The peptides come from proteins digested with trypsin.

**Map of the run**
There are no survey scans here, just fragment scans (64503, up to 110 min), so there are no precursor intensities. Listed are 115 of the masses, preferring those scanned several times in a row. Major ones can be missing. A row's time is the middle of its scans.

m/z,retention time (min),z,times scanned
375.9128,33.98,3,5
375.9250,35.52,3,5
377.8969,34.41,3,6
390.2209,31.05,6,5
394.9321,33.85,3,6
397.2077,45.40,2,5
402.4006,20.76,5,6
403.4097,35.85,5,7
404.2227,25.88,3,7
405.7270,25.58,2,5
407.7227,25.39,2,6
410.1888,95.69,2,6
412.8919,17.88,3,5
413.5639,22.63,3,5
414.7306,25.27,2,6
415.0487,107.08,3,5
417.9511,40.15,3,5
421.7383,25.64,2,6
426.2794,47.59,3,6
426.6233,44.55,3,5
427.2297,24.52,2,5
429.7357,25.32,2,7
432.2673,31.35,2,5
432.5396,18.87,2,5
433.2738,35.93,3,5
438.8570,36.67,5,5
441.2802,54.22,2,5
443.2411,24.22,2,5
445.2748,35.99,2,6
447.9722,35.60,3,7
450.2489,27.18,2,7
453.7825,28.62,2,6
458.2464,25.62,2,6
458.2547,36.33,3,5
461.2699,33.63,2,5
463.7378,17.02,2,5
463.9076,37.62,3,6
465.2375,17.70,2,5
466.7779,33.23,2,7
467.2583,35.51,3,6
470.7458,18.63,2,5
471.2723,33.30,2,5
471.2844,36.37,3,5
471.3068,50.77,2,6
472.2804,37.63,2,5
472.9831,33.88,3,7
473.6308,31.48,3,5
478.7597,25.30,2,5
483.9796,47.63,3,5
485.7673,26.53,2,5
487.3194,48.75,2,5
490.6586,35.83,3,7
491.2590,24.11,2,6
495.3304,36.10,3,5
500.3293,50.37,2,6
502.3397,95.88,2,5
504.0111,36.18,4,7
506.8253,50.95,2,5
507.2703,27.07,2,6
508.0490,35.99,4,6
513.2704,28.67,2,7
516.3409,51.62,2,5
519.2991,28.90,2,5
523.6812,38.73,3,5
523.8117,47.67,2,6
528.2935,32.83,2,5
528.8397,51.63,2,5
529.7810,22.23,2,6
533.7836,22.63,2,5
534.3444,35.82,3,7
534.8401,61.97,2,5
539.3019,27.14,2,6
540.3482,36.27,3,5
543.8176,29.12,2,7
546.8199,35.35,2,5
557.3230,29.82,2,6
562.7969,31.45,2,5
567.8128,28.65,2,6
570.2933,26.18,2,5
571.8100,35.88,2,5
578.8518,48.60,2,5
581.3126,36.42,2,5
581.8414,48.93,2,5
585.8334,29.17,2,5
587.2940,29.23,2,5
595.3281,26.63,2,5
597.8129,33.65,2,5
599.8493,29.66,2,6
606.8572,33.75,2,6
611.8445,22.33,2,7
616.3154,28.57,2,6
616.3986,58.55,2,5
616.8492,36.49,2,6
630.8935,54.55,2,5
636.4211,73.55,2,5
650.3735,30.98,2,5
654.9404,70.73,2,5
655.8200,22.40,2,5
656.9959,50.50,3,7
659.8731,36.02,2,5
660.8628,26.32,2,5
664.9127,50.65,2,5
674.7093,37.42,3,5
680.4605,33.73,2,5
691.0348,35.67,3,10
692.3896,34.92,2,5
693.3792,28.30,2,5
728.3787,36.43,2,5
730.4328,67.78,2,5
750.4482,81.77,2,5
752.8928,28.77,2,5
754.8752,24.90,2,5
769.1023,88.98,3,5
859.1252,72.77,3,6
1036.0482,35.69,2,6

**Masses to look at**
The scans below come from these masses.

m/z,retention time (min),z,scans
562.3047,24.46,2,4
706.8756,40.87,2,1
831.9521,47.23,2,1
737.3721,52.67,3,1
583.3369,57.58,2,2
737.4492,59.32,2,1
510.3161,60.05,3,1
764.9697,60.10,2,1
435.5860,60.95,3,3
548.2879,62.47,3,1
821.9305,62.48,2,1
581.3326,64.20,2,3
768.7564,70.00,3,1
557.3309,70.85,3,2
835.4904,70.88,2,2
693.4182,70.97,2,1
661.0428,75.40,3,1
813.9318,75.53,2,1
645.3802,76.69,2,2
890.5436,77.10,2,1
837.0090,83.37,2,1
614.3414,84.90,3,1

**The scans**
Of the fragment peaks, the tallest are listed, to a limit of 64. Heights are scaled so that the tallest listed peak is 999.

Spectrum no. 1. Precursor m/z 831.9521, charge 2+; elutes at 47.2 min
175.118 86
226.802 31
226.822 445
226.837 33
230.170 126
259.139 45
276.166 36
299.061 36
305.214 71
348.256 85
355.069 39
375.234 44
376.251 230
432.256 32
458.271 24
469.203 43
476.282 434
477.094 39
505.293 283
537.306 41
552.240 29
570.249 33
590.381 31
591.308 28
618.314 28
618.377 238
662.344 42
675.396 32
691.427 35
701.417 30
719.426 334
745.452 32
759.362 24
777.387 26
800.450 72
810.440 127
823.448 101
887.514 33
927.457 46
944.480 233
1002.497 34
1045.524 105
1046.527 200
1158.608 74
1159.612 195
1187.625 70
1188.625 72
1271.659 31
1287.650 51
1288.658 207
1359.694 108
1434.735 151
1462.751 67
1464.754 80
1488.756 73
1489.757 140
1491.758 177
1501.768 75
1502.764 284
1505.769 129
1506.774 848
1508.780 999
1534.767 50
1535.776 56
Peptide call: [TMTpro]-AEITPANADTVTR
Assignment confidence: 99%
Assignments: 175.12 y1; 259.14 y2-NH3; 276.17 y2; 305.21 intact tag; 348.26 a1; 375.23 y3; 376.25 b1; 458.27 y4-H2O; 469.20 internal PANAD; 476.28 y4; 505.29 b2; 570.25 internal PANADT; 590.38 a3; 591.31 y5; 618.38 b3; 662.34 y6; 691.43 a4; 701.42 b4-H2O; 719.43 b4; 759.36 y7-NH3; 887.51 b6; 927.46 y9-NH3; 944.48 y9; 1045.52 y10; 1158.61 y11; 1187.63 b9; 1188.63 b9 iso1; 1287.65 y12; 1288.66 b10

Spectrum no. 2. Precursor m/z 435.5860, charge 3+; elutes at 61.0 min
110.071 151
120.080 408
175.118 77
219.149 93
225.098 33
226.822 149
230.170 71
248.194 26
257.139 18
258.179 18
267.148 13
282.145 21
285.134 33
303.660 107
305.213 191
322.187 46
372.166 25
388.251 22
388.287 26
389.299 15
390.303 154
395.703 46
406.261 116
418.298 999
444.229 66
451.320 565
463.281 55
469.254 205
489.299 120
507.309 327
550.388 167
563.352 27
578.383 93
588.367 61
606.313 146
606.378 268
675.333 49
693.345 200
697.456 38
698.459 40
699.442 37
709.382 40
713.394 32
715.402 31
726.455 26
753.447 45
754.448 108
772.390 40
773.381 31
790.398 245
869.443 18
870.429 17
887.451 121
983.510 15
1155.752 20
Peptide call: [TMTpro]-LPPSHFFR
Assignment confidence: 99%
Assignments: 110.07 immonium H; 120.08 immonium F; 175.12 y1; 225.10 internal SH; 257.14 internal HF-CO; 282.15 internal PPS; 285.13 internal HF; 303.66 y4²⁺; 305.21 intact tag; 322.19 y2; 372.17 internal SHF; 390.30 a1; 395.70 y6²⁺; 418.30 b1; 444.23 y7²⁺; 469.25 y3; 606.31 y4; 675.33 y5-H2O; 693.35 y5; 772.39 y6-H2O; 790.40 y6; 869.44 y7-H2O; 870.43 y7-NH3; 887.45 y7

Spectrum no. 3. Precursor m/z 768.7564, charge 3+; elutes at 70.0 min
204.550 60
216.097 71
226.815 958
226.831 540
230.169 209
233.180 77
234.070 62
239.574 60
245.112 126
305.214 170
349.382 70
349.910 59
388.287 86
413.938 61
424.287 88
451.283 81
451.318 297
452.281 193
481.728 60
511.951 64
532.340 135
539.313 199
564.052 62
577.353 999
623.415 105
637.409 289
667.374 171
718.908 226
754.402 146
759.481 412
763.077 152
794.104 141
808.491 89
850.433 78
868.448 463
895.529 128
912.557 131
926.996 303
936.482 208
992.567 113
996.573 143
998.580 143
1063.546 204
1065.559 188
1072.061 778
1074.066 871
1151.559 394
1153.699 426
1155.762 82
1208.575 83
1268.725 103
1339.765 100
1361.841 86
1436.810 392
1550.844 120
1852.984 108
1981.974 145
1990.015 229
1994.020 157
Peptide call: [TMTpro]-FSQSNPADGALSAFRK[TMTpro]
Assignment confidence: 99%
Assignments: 216.10 internal SQ; 305.21 intact tag; 424.29 a1; 451.32 y1; 452.28 b1; 539.31 b2; 577.35 y8²⁺; 667.37 b3; 718.91 y11²⁺; 754.40 b4; 763.08 p-NH3³⁺; 808.49 y4-NH3; 850.43 b5-H2O; 868.45 b5; 895.53 y5-NH3; 912.56 y5; 927.00 y15²⁺; 1151.56 b8; 1153.70 y8; 1208.58 b9; 1268.73 y9; 1339.77 y10; 1436.81 y11; 1550.84 y12; 1852.98 y15

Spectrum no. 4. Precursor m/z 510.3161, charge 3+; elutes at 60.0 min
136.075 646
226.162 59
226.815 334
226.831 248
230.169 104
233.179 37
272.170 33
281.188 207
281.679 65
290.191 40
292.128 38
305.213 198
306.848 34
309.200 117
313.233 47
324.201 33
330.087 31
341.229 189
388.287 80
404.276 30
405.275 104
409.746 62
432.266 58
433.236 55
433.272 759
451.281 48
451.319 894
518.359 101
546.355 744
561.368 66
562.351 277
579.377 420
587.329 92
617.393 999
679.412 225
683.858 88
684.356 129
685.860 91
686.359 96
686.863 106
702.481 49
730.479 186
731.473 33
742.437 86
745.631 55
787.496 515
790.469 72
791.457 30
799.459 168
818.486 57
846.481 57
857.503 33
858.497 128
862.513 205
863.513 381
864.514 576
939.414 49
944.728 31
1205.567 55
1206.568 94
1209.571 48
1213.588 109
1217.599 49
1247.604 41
Peptide call: [TMTpro]-QIALGYQK[TMTpro]
Assignment confidence: 99%
Assignments: 136.08 immonium Y; 226.16 y1²⁺; 281.68 y2-NH3²⁺; 290.19 y2²⁺; 292.13 internal YQ; 305.21 intact tag; 405.28 a1; 433.27 b1; 451.32 y1; 518.36 a2; 546.36 b2; 561.37 y2-H2O; 562.35 y2-NH3; 579.38 y2; 617.39 b3; 702.48 a4; 730.48 b4; 742.44 y3; 787.50 b5; 799.46 y4

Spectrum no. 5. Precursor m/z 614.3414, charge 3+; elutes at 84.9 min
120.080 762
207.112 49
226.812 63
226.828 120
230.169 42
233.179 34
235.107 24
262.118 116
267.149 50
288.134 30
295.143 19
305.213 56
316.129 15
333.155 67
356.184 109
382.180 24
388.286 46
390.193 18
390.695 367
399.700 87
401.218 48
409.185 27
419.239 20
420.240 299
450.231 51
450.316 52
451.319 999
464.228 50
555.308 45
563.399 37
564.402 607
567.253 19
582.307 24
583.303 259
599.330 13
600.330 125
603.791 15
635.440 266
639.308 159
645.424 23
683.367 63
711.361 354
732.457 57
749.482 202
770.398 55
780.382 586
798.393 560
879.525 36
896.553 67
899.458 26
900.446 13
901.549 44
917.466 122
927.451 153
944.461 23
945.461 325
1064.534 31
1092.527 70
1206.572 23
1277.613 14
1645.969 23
Peptide call: [TMTpro]-DYQSFFNALK[TMTpro]
Assignment confidence: 99%
Assignments: 120.08 immonium F; 207.11 internal SF-CO; 235.11 internal SF; 262.12 internal FN; 267.15 internal FF-CO; 295.14 internal FF; 305.21 intact tag; 333.16 internal FNA; 409.19 internal FFN; 420.24 b1; 451.32 y1; 555.31 a2; 564.40 y2; 583.30 b2; 635.44 y3; 683.37 a3; 711.36 b3; 732.46 y4-NH3; 749.48 y4; 770.40 a4; 780.38 b4-H2O; 798.39 b4; 879.53 y5-NH3; 896.55 y5; 917.47 a5; 927.45 b5-H2O; 945.46 b5; 1064.53 a6; 1092.53 b6; 1206.57 b7; 1277.61 b8

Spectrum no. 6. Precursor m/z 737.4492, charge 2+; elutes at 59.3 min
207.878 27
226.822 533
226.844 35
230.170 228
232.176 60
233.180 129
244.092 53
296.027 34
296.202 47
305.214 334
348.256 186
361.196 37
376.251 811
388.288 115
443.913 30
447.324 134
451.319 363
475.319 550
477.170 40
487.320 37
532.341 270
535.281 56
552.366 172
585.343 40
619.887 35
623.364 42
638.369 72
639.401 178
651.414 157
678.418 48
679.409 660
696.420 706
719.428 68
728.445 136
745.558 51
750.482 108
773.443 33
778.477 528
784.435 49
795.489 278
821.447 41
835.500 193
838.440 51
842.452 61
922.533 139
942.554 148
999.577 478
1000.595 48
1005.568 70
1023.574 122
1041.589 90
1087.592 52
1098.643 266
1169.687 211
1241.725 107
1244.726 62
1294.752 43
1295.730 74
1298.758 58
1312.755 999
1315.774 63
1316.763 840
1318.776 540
Peptide call: [TMTpro]-AVGFVGSTK[TMTpro]
Assignment confidence: 99%
Assignments: 305.21 intact tag; 348.26 a1; 376.25 b1; 447.32 a2; 451.32 y1; 475.32 b2; 532.34 b3; 552.37 y2; 639.40 y3; 651.41 a4; 679.41 b4; 696.42 y4; 728.45 p-H2O²⁺; 750.48 a5; 778.48 b5; 795.49 y5; 835.50 b6; 922.53 b7; 942.55 y6; 999.58 y7; 1005.57 b8-H2O; 1023.57 b8; 1098.64 y8

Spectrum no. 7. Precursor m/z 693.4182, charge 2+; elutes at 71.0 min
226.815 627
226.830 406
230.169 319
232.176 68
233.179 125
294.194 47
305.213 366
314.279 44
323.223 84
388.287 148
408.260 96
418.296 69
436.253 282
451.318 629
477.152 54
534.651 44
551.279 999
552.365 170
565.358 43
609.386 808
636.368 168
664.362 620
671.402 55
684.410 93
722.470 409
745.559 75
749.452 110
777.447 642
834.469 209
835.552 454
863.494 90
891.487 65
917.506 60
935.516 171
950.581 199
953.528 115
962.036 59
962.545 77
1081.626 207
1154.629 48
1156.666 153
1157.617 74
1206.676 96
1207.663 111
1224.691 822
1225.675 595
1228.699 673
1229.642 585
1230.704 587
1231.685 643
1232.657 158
Peptide call: [TMTpro]-MDLLGTK[TMTpro]
Assignment confidence: 99%
Assignments: 305.21 intact tag; 408.26 a1; 436.25 b1; 451.32 y1; 551.28 b2; 552.37 y2; 609.39 y3; 636.37 a3; 664.36 b3; 684.41 p-H2O²⁺; 722.47 y4; 749.45 a4; 777.45 b4; 834.47 b5; 835.55 y5; 917.51 b6-H2O; 935.52 b6; 950.58 y6

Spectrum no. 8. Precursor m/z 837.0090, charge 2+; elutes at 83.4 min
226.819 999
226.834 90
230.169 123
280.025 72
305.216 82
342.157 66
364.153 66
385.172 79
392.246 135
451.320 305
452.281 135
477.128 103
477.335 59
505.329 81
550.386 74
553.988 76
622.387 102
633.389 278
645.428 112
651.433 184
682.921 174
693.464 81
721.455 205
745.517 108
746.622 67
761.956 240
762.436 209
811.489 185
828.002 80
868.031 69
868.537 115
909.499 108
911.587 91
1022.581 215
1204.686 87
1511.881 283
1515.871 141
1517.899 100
Peptide call: [TMTpro]-SLQEFLTVK[TMTpro]
Assignment confidence: 99%
Assignments: 305.22 intact tag; 392.25 b1; 451.32 y1; 477.34 a2; 505.33 b2; 550.39 y2; 633.39 b3; 651.43 y3; 762.44 b4; 828.00 p-H2O²⁺; 909.50 b5; 911.59 y5; 1022.58 b6; 1204.69 b8-H2O

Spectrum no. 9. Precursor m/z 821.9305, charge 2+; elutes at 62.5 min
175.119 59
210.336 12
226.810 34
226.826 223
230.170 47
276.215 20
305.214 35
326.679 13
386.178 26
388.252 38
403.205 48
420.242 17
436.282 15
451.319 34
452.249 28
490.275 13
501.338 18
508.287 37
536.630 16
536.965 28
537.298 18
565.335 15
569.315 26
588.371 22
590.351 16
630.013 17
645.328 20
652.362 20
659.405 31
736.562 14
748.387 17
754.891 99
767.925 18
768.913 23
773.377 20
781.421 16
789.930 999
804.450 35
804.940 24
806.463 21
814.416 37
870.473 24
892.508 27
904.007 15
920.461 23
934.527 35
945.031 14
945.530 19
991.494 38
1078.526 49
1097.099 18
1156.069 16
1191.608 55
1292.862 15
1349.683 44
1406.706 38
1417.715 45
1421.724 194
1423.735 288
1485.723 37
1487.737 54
Peptide call: [TMTpro]-M[Oxidation]LSAFQLENNR
Assignment confidence: 90%
Assignments: 175.12 y1; 305.21 intact tag; 386.18 y3-NH3; 403.21 y3; 452.25 b1; 501.34 b2-CH4SO; 565.34 b2; 588.37 b3-CH4SO; 645.33 y5; 652.36 b3; 659.41 b4-CH4SO; 773.38 y6; 789.93 p-CH4SO²⁺; 870.47 b5; 920.46 y7; 934.53 b6-CH4SO; 991.49 y8; 1078.53 y9; 1191.61 y10

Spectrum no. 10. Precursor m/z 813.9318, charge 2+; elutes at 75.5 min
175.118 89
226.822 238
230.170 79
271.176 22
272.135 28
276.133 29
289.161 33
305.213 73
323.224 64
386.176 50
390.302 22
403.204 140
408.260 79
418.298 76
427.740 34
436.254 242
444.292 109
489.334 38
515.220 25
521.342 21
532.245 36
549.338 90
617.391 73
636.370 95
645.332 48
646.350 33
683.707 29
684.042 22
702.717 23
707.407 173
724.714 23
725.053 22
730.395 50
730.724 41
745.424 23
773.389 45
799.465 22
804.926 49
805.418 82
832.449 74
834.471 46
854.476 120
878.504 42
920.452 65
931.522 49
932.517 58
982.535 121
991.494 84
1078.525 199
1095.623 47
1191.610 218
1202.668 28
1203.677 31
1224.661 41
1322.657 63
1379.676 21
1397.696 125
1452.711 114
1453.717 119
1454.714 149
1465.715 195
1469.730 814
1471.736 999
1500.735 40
Against scan 9, the neutral mass is about 16.00 Da lighter. Shared peaks include scan 9's y1, y3, y5, y6, y7, y8, y9 and y10. Shifted by that mass: scan 9's b1 to 436.25, b2 to 549.34, b3 to 636.37, b5 to 854.48.
Peptide call: [TMTpro]-MLSAFQLENNR
Assignment confidence: 99%
Assignments: 175.12 y1; 272.14 y2-NH3; 289.16 y2; 305.21 intact tag; 386.18 y3-NH3; 403.20 y3; 408.26 a1; 436.25 b1; 515.22 y4-NH3; 521.34 a2; 532.25 y4; 549.34 b2; 636.37 b3; 645.33 y5; 707.41 b4; 773.39 y6; 804.93 p-H2O²⁺; 805.42 p-NH3²⁺; 854.48 b5; 920.45 y7; 982.54 b6; 991.49 y8; 1078.53 y9; 1095.62 b7; 1191.61 y10; 1224.66 b8

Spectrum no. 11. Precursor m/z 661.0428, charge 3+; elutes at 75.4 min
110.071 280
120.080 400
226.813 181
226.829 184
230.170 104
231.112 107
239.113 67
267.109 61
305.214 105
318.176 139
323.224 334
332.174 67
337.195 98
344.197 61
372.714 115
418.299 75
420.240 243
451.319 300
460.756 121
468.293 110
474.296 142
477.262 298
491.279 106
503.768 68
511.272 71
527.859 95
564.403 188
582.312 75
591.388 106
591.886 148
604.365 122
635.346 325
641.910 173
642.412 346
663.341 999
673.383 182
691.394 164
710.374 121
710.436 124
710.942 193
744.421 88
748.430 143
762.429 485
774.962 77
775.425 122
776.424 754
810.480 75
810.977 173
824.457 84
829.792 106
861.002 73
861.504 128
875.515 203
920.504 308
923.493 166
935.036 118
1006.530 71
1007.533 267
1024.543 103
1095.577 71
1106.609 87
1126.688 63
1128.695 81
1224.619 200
Peptide call: [TMTpro]-DALSALVSPLQAHAQR
Assignment confidence: 99%
Assignments: 110.07 immonium H; 305.21 intact tag; 420.24 b1; 460.76 y8²⁺; 491.28 b2; 511.27 y4; 582.31 y5; 604.37 b3; 673.38 b4-H2O; 691.39 b4; 710.37 y6; 744.42 b5-H2O; 762.43 b5; 875.52 b6; 920.50 y8; 1007.53 y9; 1106.61 y10

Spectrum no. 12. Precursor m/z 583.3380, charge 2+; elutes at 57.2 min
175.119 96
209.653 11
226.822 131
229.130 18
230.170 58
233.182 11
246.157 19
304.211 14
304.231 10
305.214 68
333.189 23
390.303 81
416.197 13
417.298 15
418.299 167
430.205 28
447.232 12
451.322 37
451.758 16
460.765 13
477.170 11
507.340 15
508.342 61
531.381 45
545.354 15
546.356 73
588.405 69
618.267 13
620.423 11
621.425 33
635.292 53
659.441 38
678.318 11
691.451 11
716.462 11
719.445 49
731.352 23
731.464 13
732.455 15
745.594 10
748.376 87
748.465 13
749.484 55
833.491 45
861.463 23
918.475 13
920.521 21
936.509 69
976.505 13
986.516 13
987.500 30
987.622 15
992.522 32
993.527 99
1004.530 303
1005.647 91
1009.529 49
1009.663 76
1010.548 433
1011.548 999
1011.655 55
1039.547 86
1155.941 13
Peptide call: [TMTpro]-ILGMNSAR
Assignment confidence: 99%
Assignments: 175.12 y1; 229.13 y2-NH3; 246.16 y2; 305.21 intact tag; 333.19 y3; 390.30 a1; 416.20 internal LGMN; 418.30 b1; 430.21 y4-NH3; 447.23 y4; 531.38 b2; 588.41 b3; 618.27 y6-NH3; 635.29 y6; 691.45 a4; 719.45 b4; 731.35 y7-NH3; 748.38 y7; 833.49 b5; 920.52 b6

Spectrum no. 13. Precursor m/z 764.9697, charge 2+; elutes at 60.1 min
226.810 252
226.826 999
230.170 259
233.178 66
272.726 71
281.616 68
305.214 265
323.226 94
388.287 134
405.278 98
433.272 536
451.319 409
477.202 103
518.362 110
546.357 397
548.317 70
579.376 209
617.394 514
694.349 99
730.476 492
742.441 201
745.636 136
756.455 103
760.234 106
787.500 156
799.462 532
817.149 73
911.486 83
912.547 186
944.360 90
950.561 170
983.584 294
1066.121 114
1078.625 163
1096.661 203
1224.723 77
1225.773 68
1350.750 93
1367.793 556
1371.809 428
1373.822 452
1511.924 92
The same neutral mass as scan 4, in a different charge state and at about the same time. Shared peaks include that scan's b2, b3, b4, b5, y1, y2, y3 and y4.
Peptide call: [TMTpro]-QIALGYQK[TMTpro]
Assignment confidence: 99%
Assignments: 305.21 intact tag; 405.28 a1; 433.27 b1; 451.32 y1; 518.36 a2; 546.36 b2; 579.38 y2; 617.39 b3; 730.48 b4; 742.44 y3; 756.46 p-NH3²⁺; 787.50 b5; 799.46 y4; 912.55 y5; 950.56 b6; 983.58 y6; 1078.63 b7; 1096.66 y7

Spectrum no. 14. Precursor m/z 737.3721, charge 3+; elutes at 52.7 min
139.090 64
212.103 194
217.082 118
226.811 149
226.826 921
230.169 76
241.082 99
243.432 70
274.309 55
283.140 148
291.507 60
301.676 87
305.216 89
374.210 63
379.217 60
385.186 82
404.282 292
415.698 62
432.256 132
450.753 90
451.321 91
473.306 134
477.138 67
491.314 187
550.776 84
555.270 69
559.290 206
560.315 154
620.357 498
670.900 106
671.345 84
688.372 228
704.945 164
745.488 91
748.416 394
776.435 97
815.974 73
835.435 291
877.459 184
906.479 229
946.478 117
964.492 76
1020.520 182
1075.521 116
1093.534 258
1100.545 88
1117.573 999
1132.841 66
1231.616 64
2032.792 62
Peptide call: [TMTpro]-VSEQESEPNAFQQGISR
Assignment confidence: 99%
Assignments: 212.10 internal PN; 217.08 internal SE; 283.14 internal PNA; 305.22 intact tag; 404.28 b1; 432.26 y4; 473.31 b2-H2O; 491.31 b2; 550.78 y10-NH3²⁺; 559.29 y10²⁺; 560.32 y5; 620.36 b3; 671.35 y6-NH3; 688.37 y6; 748.42 b4; 835.44 y7; 877.46 b5; 906.48 y8; 946.48 b6-H2O; 964.49 b6; 1020.52 y9; 1075.52 b7-H2O; 1093.53 b7; 1100.55 y10-NH3; 1117.57 y10

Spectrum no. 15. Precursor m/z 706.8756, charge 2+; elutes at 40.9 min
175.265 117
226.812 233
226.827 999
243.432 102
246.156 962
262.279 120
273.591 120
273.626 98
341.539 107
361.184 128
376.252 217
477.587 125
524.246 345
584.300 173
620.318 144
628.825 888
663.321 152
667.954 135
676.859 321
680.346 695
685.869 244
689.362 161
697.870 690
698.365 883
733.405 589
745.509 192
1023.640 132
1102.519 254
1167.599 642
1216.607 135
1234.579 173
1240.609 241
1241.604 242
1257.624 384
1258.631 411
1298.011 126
Peptide call: [TMTpro]-ALEDYRDAR
Assignment confidence: 90%
Assignments: 246.16 y2; 361.18 y3; 376.25 b1; 584.30 b7²⁺; 663.32 y5-NH3; 680.35 y5; 697.87 p-H2O²⁺; 698.37 p-NH3²⁺; 733.41 b4; 1167.60 b7

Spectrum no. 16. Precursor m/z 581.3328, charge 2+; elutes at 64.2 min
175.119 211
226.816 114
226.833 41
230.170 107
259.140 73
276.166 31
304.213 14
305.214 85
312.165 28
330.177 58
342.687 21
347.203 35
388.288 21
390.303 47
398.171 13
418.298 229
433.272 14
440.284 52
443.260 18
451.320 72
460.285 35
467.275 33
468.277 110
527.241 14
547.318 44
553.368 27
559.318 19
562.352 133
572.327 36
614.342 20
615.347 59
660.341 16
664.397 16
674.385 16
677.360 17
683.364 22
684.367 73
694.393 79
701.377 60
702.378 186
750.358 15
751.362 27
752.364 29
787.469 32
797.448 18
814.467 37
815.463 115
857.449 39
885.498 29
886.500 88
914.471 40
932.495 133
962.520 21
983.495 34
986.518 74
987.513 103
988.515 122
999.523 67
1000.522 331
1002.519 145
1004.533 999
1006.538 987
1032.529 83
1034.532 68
Peptide call: [TMTpro]-YFSLATR
Assignment confidence: 99%
Assignments: 175.12 y1; 259.14 y2-NH3; 276.17 y2; 305.21 intact tag; 330.18 y3-NH3; 347.20 y3; 440.28 a1; 443.26 y4-NH3; 460.29 y4; 468.28 b1; 547.32 y5; 572.33 p-H2O²⁺; 615.35 b2; 674.39 a3; 677.36 y6-NH3; 684.37 b3-H2O; 694.39 y6; 702.38 b3; 787.47 a4; 797.45 b4-H2O; 815.46 b4; 886.50 b5

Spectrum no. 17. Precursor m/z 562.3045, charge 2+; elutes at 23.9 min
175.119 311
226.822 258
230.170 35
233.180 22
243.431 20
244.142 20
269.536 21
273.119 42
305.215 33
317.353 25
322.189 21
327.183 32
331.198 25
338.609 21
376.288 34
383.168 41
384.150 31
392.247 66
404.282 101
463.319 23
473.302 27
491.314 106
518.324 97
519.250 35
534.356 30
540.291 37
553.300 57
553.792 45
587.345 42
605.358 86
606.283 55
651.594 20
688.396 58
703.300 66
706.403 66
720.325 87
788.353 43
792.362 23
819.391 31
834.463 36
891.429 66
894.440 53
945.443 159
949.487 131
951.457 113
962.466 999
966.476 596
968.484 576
Peptide call: [TMTpro]-VNSTQDR
Assignment confidence: 99%
Assignments: 175.12 y1; 273.12 y2-NH3; 305.22 intact tag; 376.29 a1; 404.28 b1; 518.32 b2; 519.25 y4; 553.30 p-H2O²⁺; 553.79 p-NH3²⁺; 587.35 b3-H2O; 605.36 b3; 606.28 y5; 688.40 b4-H2O; 703.30 y6-NH3; 706.40 b4; 720.33 y6; 834.46 b5; 949.49 b6

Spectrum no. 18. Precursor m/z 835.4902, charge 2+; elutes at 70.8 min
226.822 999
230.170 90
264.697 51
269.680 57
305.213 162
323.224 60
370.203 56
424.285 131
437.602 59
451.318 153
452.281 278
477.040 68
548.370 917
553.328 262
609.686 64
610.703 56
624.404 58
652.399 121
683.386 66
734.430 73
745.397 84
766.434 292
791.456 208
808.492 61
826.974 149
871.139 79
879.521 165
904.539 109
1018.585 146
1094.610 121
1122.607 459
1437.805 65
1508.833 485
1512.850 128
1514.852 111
Peptide call: [TMTpro]-FTVNLGGEPK[TMTpro]
Assignment confidence: 99%
Assignments: 305.21 intact tag; 424.29 a1; 451.32 y1; 452.28 b1; 548.37 y2; 553.33 b2; 624.40 a3; 652.40 b3; 734.43 y4; 766.43 b4; 791.46 y5; 826.97 p-NH3²⁺; 879.52 b5; 904.54 y6; 1018.59 y7; 1094.61 a8; 1122.61 b8

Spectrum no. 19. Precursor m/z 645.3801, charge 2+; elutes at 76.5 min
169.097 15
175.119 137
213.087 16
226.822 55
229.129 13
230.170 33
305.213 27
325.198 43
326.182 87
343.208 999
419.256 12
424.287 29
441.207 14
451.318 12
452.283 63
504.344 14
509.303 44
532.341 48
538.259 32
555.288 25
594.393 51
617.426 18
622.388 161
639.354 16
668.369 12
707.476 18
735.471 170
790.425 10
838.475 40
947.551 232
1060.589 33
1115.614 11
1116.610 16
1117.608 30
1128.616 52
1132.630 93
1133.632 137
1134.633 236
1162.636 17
Peptide call: [TMTpro]-FGLLPDPAR
Assignment confidence: 99%
Assignments: 169.10 internal PA; 175.12 y1; 213.09 internal PD; 229.13 y2-NH3; 305.21 intact tag; 325.20 y3-H2O; 326.18 y3-NH3; 343.21 y3; 424.29 a1; 441.21 y4-NH3; 452.28 b1; 509.30 b2; 538.26 y5-NH3; 555.29 y5; 594.39 a3; 622.39 b3; 668.37 y6; 707.48 a4; 735.47 b4; 838.48 y8; 947.55 b6

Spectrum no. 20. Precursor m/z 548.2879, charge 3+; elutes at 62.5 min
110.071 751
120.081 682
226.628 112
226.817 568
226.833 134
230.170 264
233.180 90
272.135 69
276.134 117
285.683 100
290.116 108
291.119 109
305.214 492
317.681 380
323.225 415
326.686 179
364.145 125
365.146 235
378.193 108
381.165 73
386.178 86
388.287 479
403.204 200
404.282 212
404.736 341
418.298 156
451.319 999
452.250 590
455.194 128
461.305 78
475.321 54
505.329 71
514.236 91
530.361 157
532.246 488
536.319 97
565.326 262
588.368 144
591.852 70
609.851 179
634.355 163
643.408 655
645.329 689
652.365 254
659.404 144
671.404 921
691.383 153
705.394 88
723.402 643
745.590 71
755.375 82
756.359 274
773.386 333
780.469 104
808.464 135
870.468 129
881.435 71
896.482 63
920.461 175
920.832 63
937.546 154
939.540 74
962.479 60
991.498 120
Same neutral mass as scan 9, at another charge and at about the same time. Recurring here: that scan's b2, b3, b5, y3, y5, y6, y7 and y8.
Peptide call: [TMTpro]-M[Oxidation]LSAFQLENNR
Assignment confidence: 99%
Assignments: 120.08 immonium F; 272.14 y2-NH3; 305.21 intact tag; 378.19 y6-H2O²⁺; 386.18 y3-NH3; 403.20 y3; 452.25 b1; 514.24 y4-H2O; 532.25 y4; 565.33 b2; 588.37 b3-CH4SO; 634.36 b3-H2O; 645.33 y5; 652.37 b3; 659.40 b4-CH4SO; 705.39 b4-H2O; 723.40 b4; 755.38 y6-H2O; 756.36 y6-NH3; 773.39 y6; 870.47 b5; 920.46 y7; 991.50 y8

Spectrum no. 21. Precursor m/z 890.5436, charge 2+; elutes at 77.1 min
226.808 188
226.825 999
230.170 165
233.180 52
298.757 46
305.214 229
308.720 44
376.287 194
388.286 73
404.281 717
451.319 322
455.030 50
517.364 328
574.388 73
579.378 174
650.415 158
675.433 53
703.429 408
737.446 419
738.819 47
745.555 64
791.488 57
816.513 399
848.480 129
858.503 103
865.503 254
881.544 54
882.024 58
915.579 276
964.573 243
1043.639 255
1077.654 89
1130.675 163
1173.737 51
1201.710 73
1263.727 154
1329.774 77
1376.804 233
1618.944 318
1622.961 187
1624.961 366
Peptide call: [TMTpro]-VLGEIVQSAQK[TMTpro]
Assignment confidence: 99%
Assignments: 305.21 intact tag; 376.29 a1; 404.28 b1; 451.32 y1; 517.36 b2; 574.39 b3; 579.38 y2; 650.42 y3; 675.43 a4; 703.43 b4; 737.45 y4; 816.51 b5; 848.48 y5-NH3; 865.50 y5; 881.54 p-H2O²⁺; 882.02 p-NH3²⁺; 915.58 b6; 964.57 y6; 1043.64 b7; 1077.65 y7; 1130.68 b8; 1201.71 b9; 1263.73 y9; 1329.77 b10; 1376.80 y10

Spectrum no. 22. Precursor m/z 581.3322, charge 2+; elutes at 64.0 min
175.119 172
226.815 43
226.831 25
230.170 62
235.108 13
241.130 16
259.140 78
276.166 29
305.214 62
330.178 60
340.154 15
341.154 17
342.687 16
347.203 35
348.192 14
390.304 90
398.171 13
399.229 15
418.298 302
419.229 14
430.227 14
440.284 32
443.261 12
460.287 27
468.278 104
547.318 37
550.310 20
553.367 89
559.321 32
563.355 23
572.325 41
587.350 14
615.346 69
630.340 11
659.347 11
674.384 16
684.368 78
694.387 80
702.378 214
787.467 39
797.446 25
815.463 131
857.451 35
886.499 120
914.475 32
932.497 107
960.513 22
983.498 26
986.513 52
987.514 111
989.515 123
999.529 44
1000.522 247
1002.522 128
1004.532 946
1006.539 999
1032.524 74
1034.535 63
Same precursor as scan 16 and at about the same time. Shared peaks include that scan's b4, b5, y1, y2, y3, y4, y5 and y6.
Peptide call: [TMTpro]-YFSLATR
Assignment confidence: 99%
Assignments: 175.12 y1; 259.14 y2-NH3; 276.17 y2; 305.21 intact tag; 330.18 y3-NH3; 347.20 y3; 348.19 internal FSL; 419.23 internal FSLA; 440.28 a1; 443.26 y4-NH3; 460.29 y4; 468.28 b1; 547.32 y5; 572.33 p-H2O²⁺; 587.35 a2; 615.35 b2; 674.38 a3; 684.37 b3-H2O; 694.39 y6; 702.38 b3; 787.47 a4; 797.45 b4-H2O; 815.46 b4; 886.50 b5

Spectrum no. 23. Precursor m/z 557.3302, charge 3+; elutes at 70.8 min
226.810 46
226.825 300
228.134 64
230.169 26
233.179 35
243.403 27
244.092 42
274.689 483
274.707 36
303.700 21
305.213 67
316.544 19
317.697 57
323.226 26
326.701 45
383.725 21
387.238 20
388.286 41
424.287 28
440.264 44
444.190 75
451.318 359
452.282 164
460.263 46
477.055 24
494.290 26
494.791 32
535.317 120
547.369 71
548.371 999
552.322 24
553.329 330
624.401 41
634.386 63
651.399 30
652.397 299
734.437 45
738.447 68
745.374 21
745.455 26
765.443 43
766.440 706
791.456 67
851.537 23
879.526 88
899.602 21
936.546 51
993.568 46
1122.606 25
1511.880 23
Same neutral mass as scan 18, at another charge and at about the same time. Shared peaks include that scan's b3, b4, b5, b8, y1, y2, y4 and y5.
Peptide call: [TMTpro]-FTVNLGGEPK[TMTpro]
Assignment confidence: 99%
Assignments: 228.13 internal NL; 244.09 internal GGE; 274.69 y2²⁺; 305.21 intact tag; 424.29 a1; 451.32 y1; 452.28 b1; 535.32 b2-H2O; 548.37 y2; 553.33 b2; 624.40 a3; 634.39 b3-H2O; 652.40 b3; 734.44 y4; 738.45 a4; 766.44 b4; 791.46 y5; 879.53 b5; 936.55 b6; 993.57 b7; 1122.61 b8

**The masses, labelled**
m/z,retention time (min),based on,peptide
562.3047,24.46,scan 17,[TMTpro]-VNSTQDR
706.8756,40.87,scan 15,[TMTpro]-ALEDYRDAR
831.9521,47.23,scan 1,[TMTpro]-AEITPANADTVTR
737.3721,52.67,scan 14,[TMTpro]-VSEQESEPNAFQQGISR
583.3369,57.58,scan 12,[TMTpro]-ILGMNSAR
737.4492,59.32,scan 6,[TMTpro]-AVGFVGSTK[TMTpro]
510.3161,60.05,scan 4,[TMTpro]-QIALGYQK[TMTpro]
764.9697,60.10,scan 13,[TMTpro]-QIALGYQK[TMTpro]
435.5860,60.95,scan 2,[TMTpro]-LPPSHFFR
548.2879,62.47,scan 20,[TMTpro]-M[Oxidation]LSAFQLENNR
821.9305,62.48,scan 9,[TMTpro]-M[Oxidation]LSAFQLENNR
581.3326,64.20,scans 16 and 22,[TMTpro]-YFSLATR
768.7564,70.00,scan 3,[TMTpro]-FSQSNPADGALSAFRK[TMTpro]
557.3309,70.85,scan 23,[TMTpro]-FTVNLGGEPK[TMTpro]
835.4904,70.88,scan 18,[TMTpro]-FTVNLGGEPK[TMTpro]
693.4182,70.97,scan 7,[TMTpro]-MDLLGTK[TMTpro]
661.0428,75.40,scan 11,[TMTpro]-DALSALVSPLQAHAQR
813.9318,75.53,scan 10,[TMTpro]-MLSAFQLENNR
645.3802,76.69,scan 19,[TMTpro]-FGLLPDPAR
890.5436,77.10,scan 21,[TMTpro]-VLGEIVQSAQK[TMTpro]
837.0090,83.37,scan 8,[TMTpro]-SLQEFLTVK[TMTpro]
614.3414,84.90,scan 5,[TMTpro]-DYQSFFNALK[TMTpro]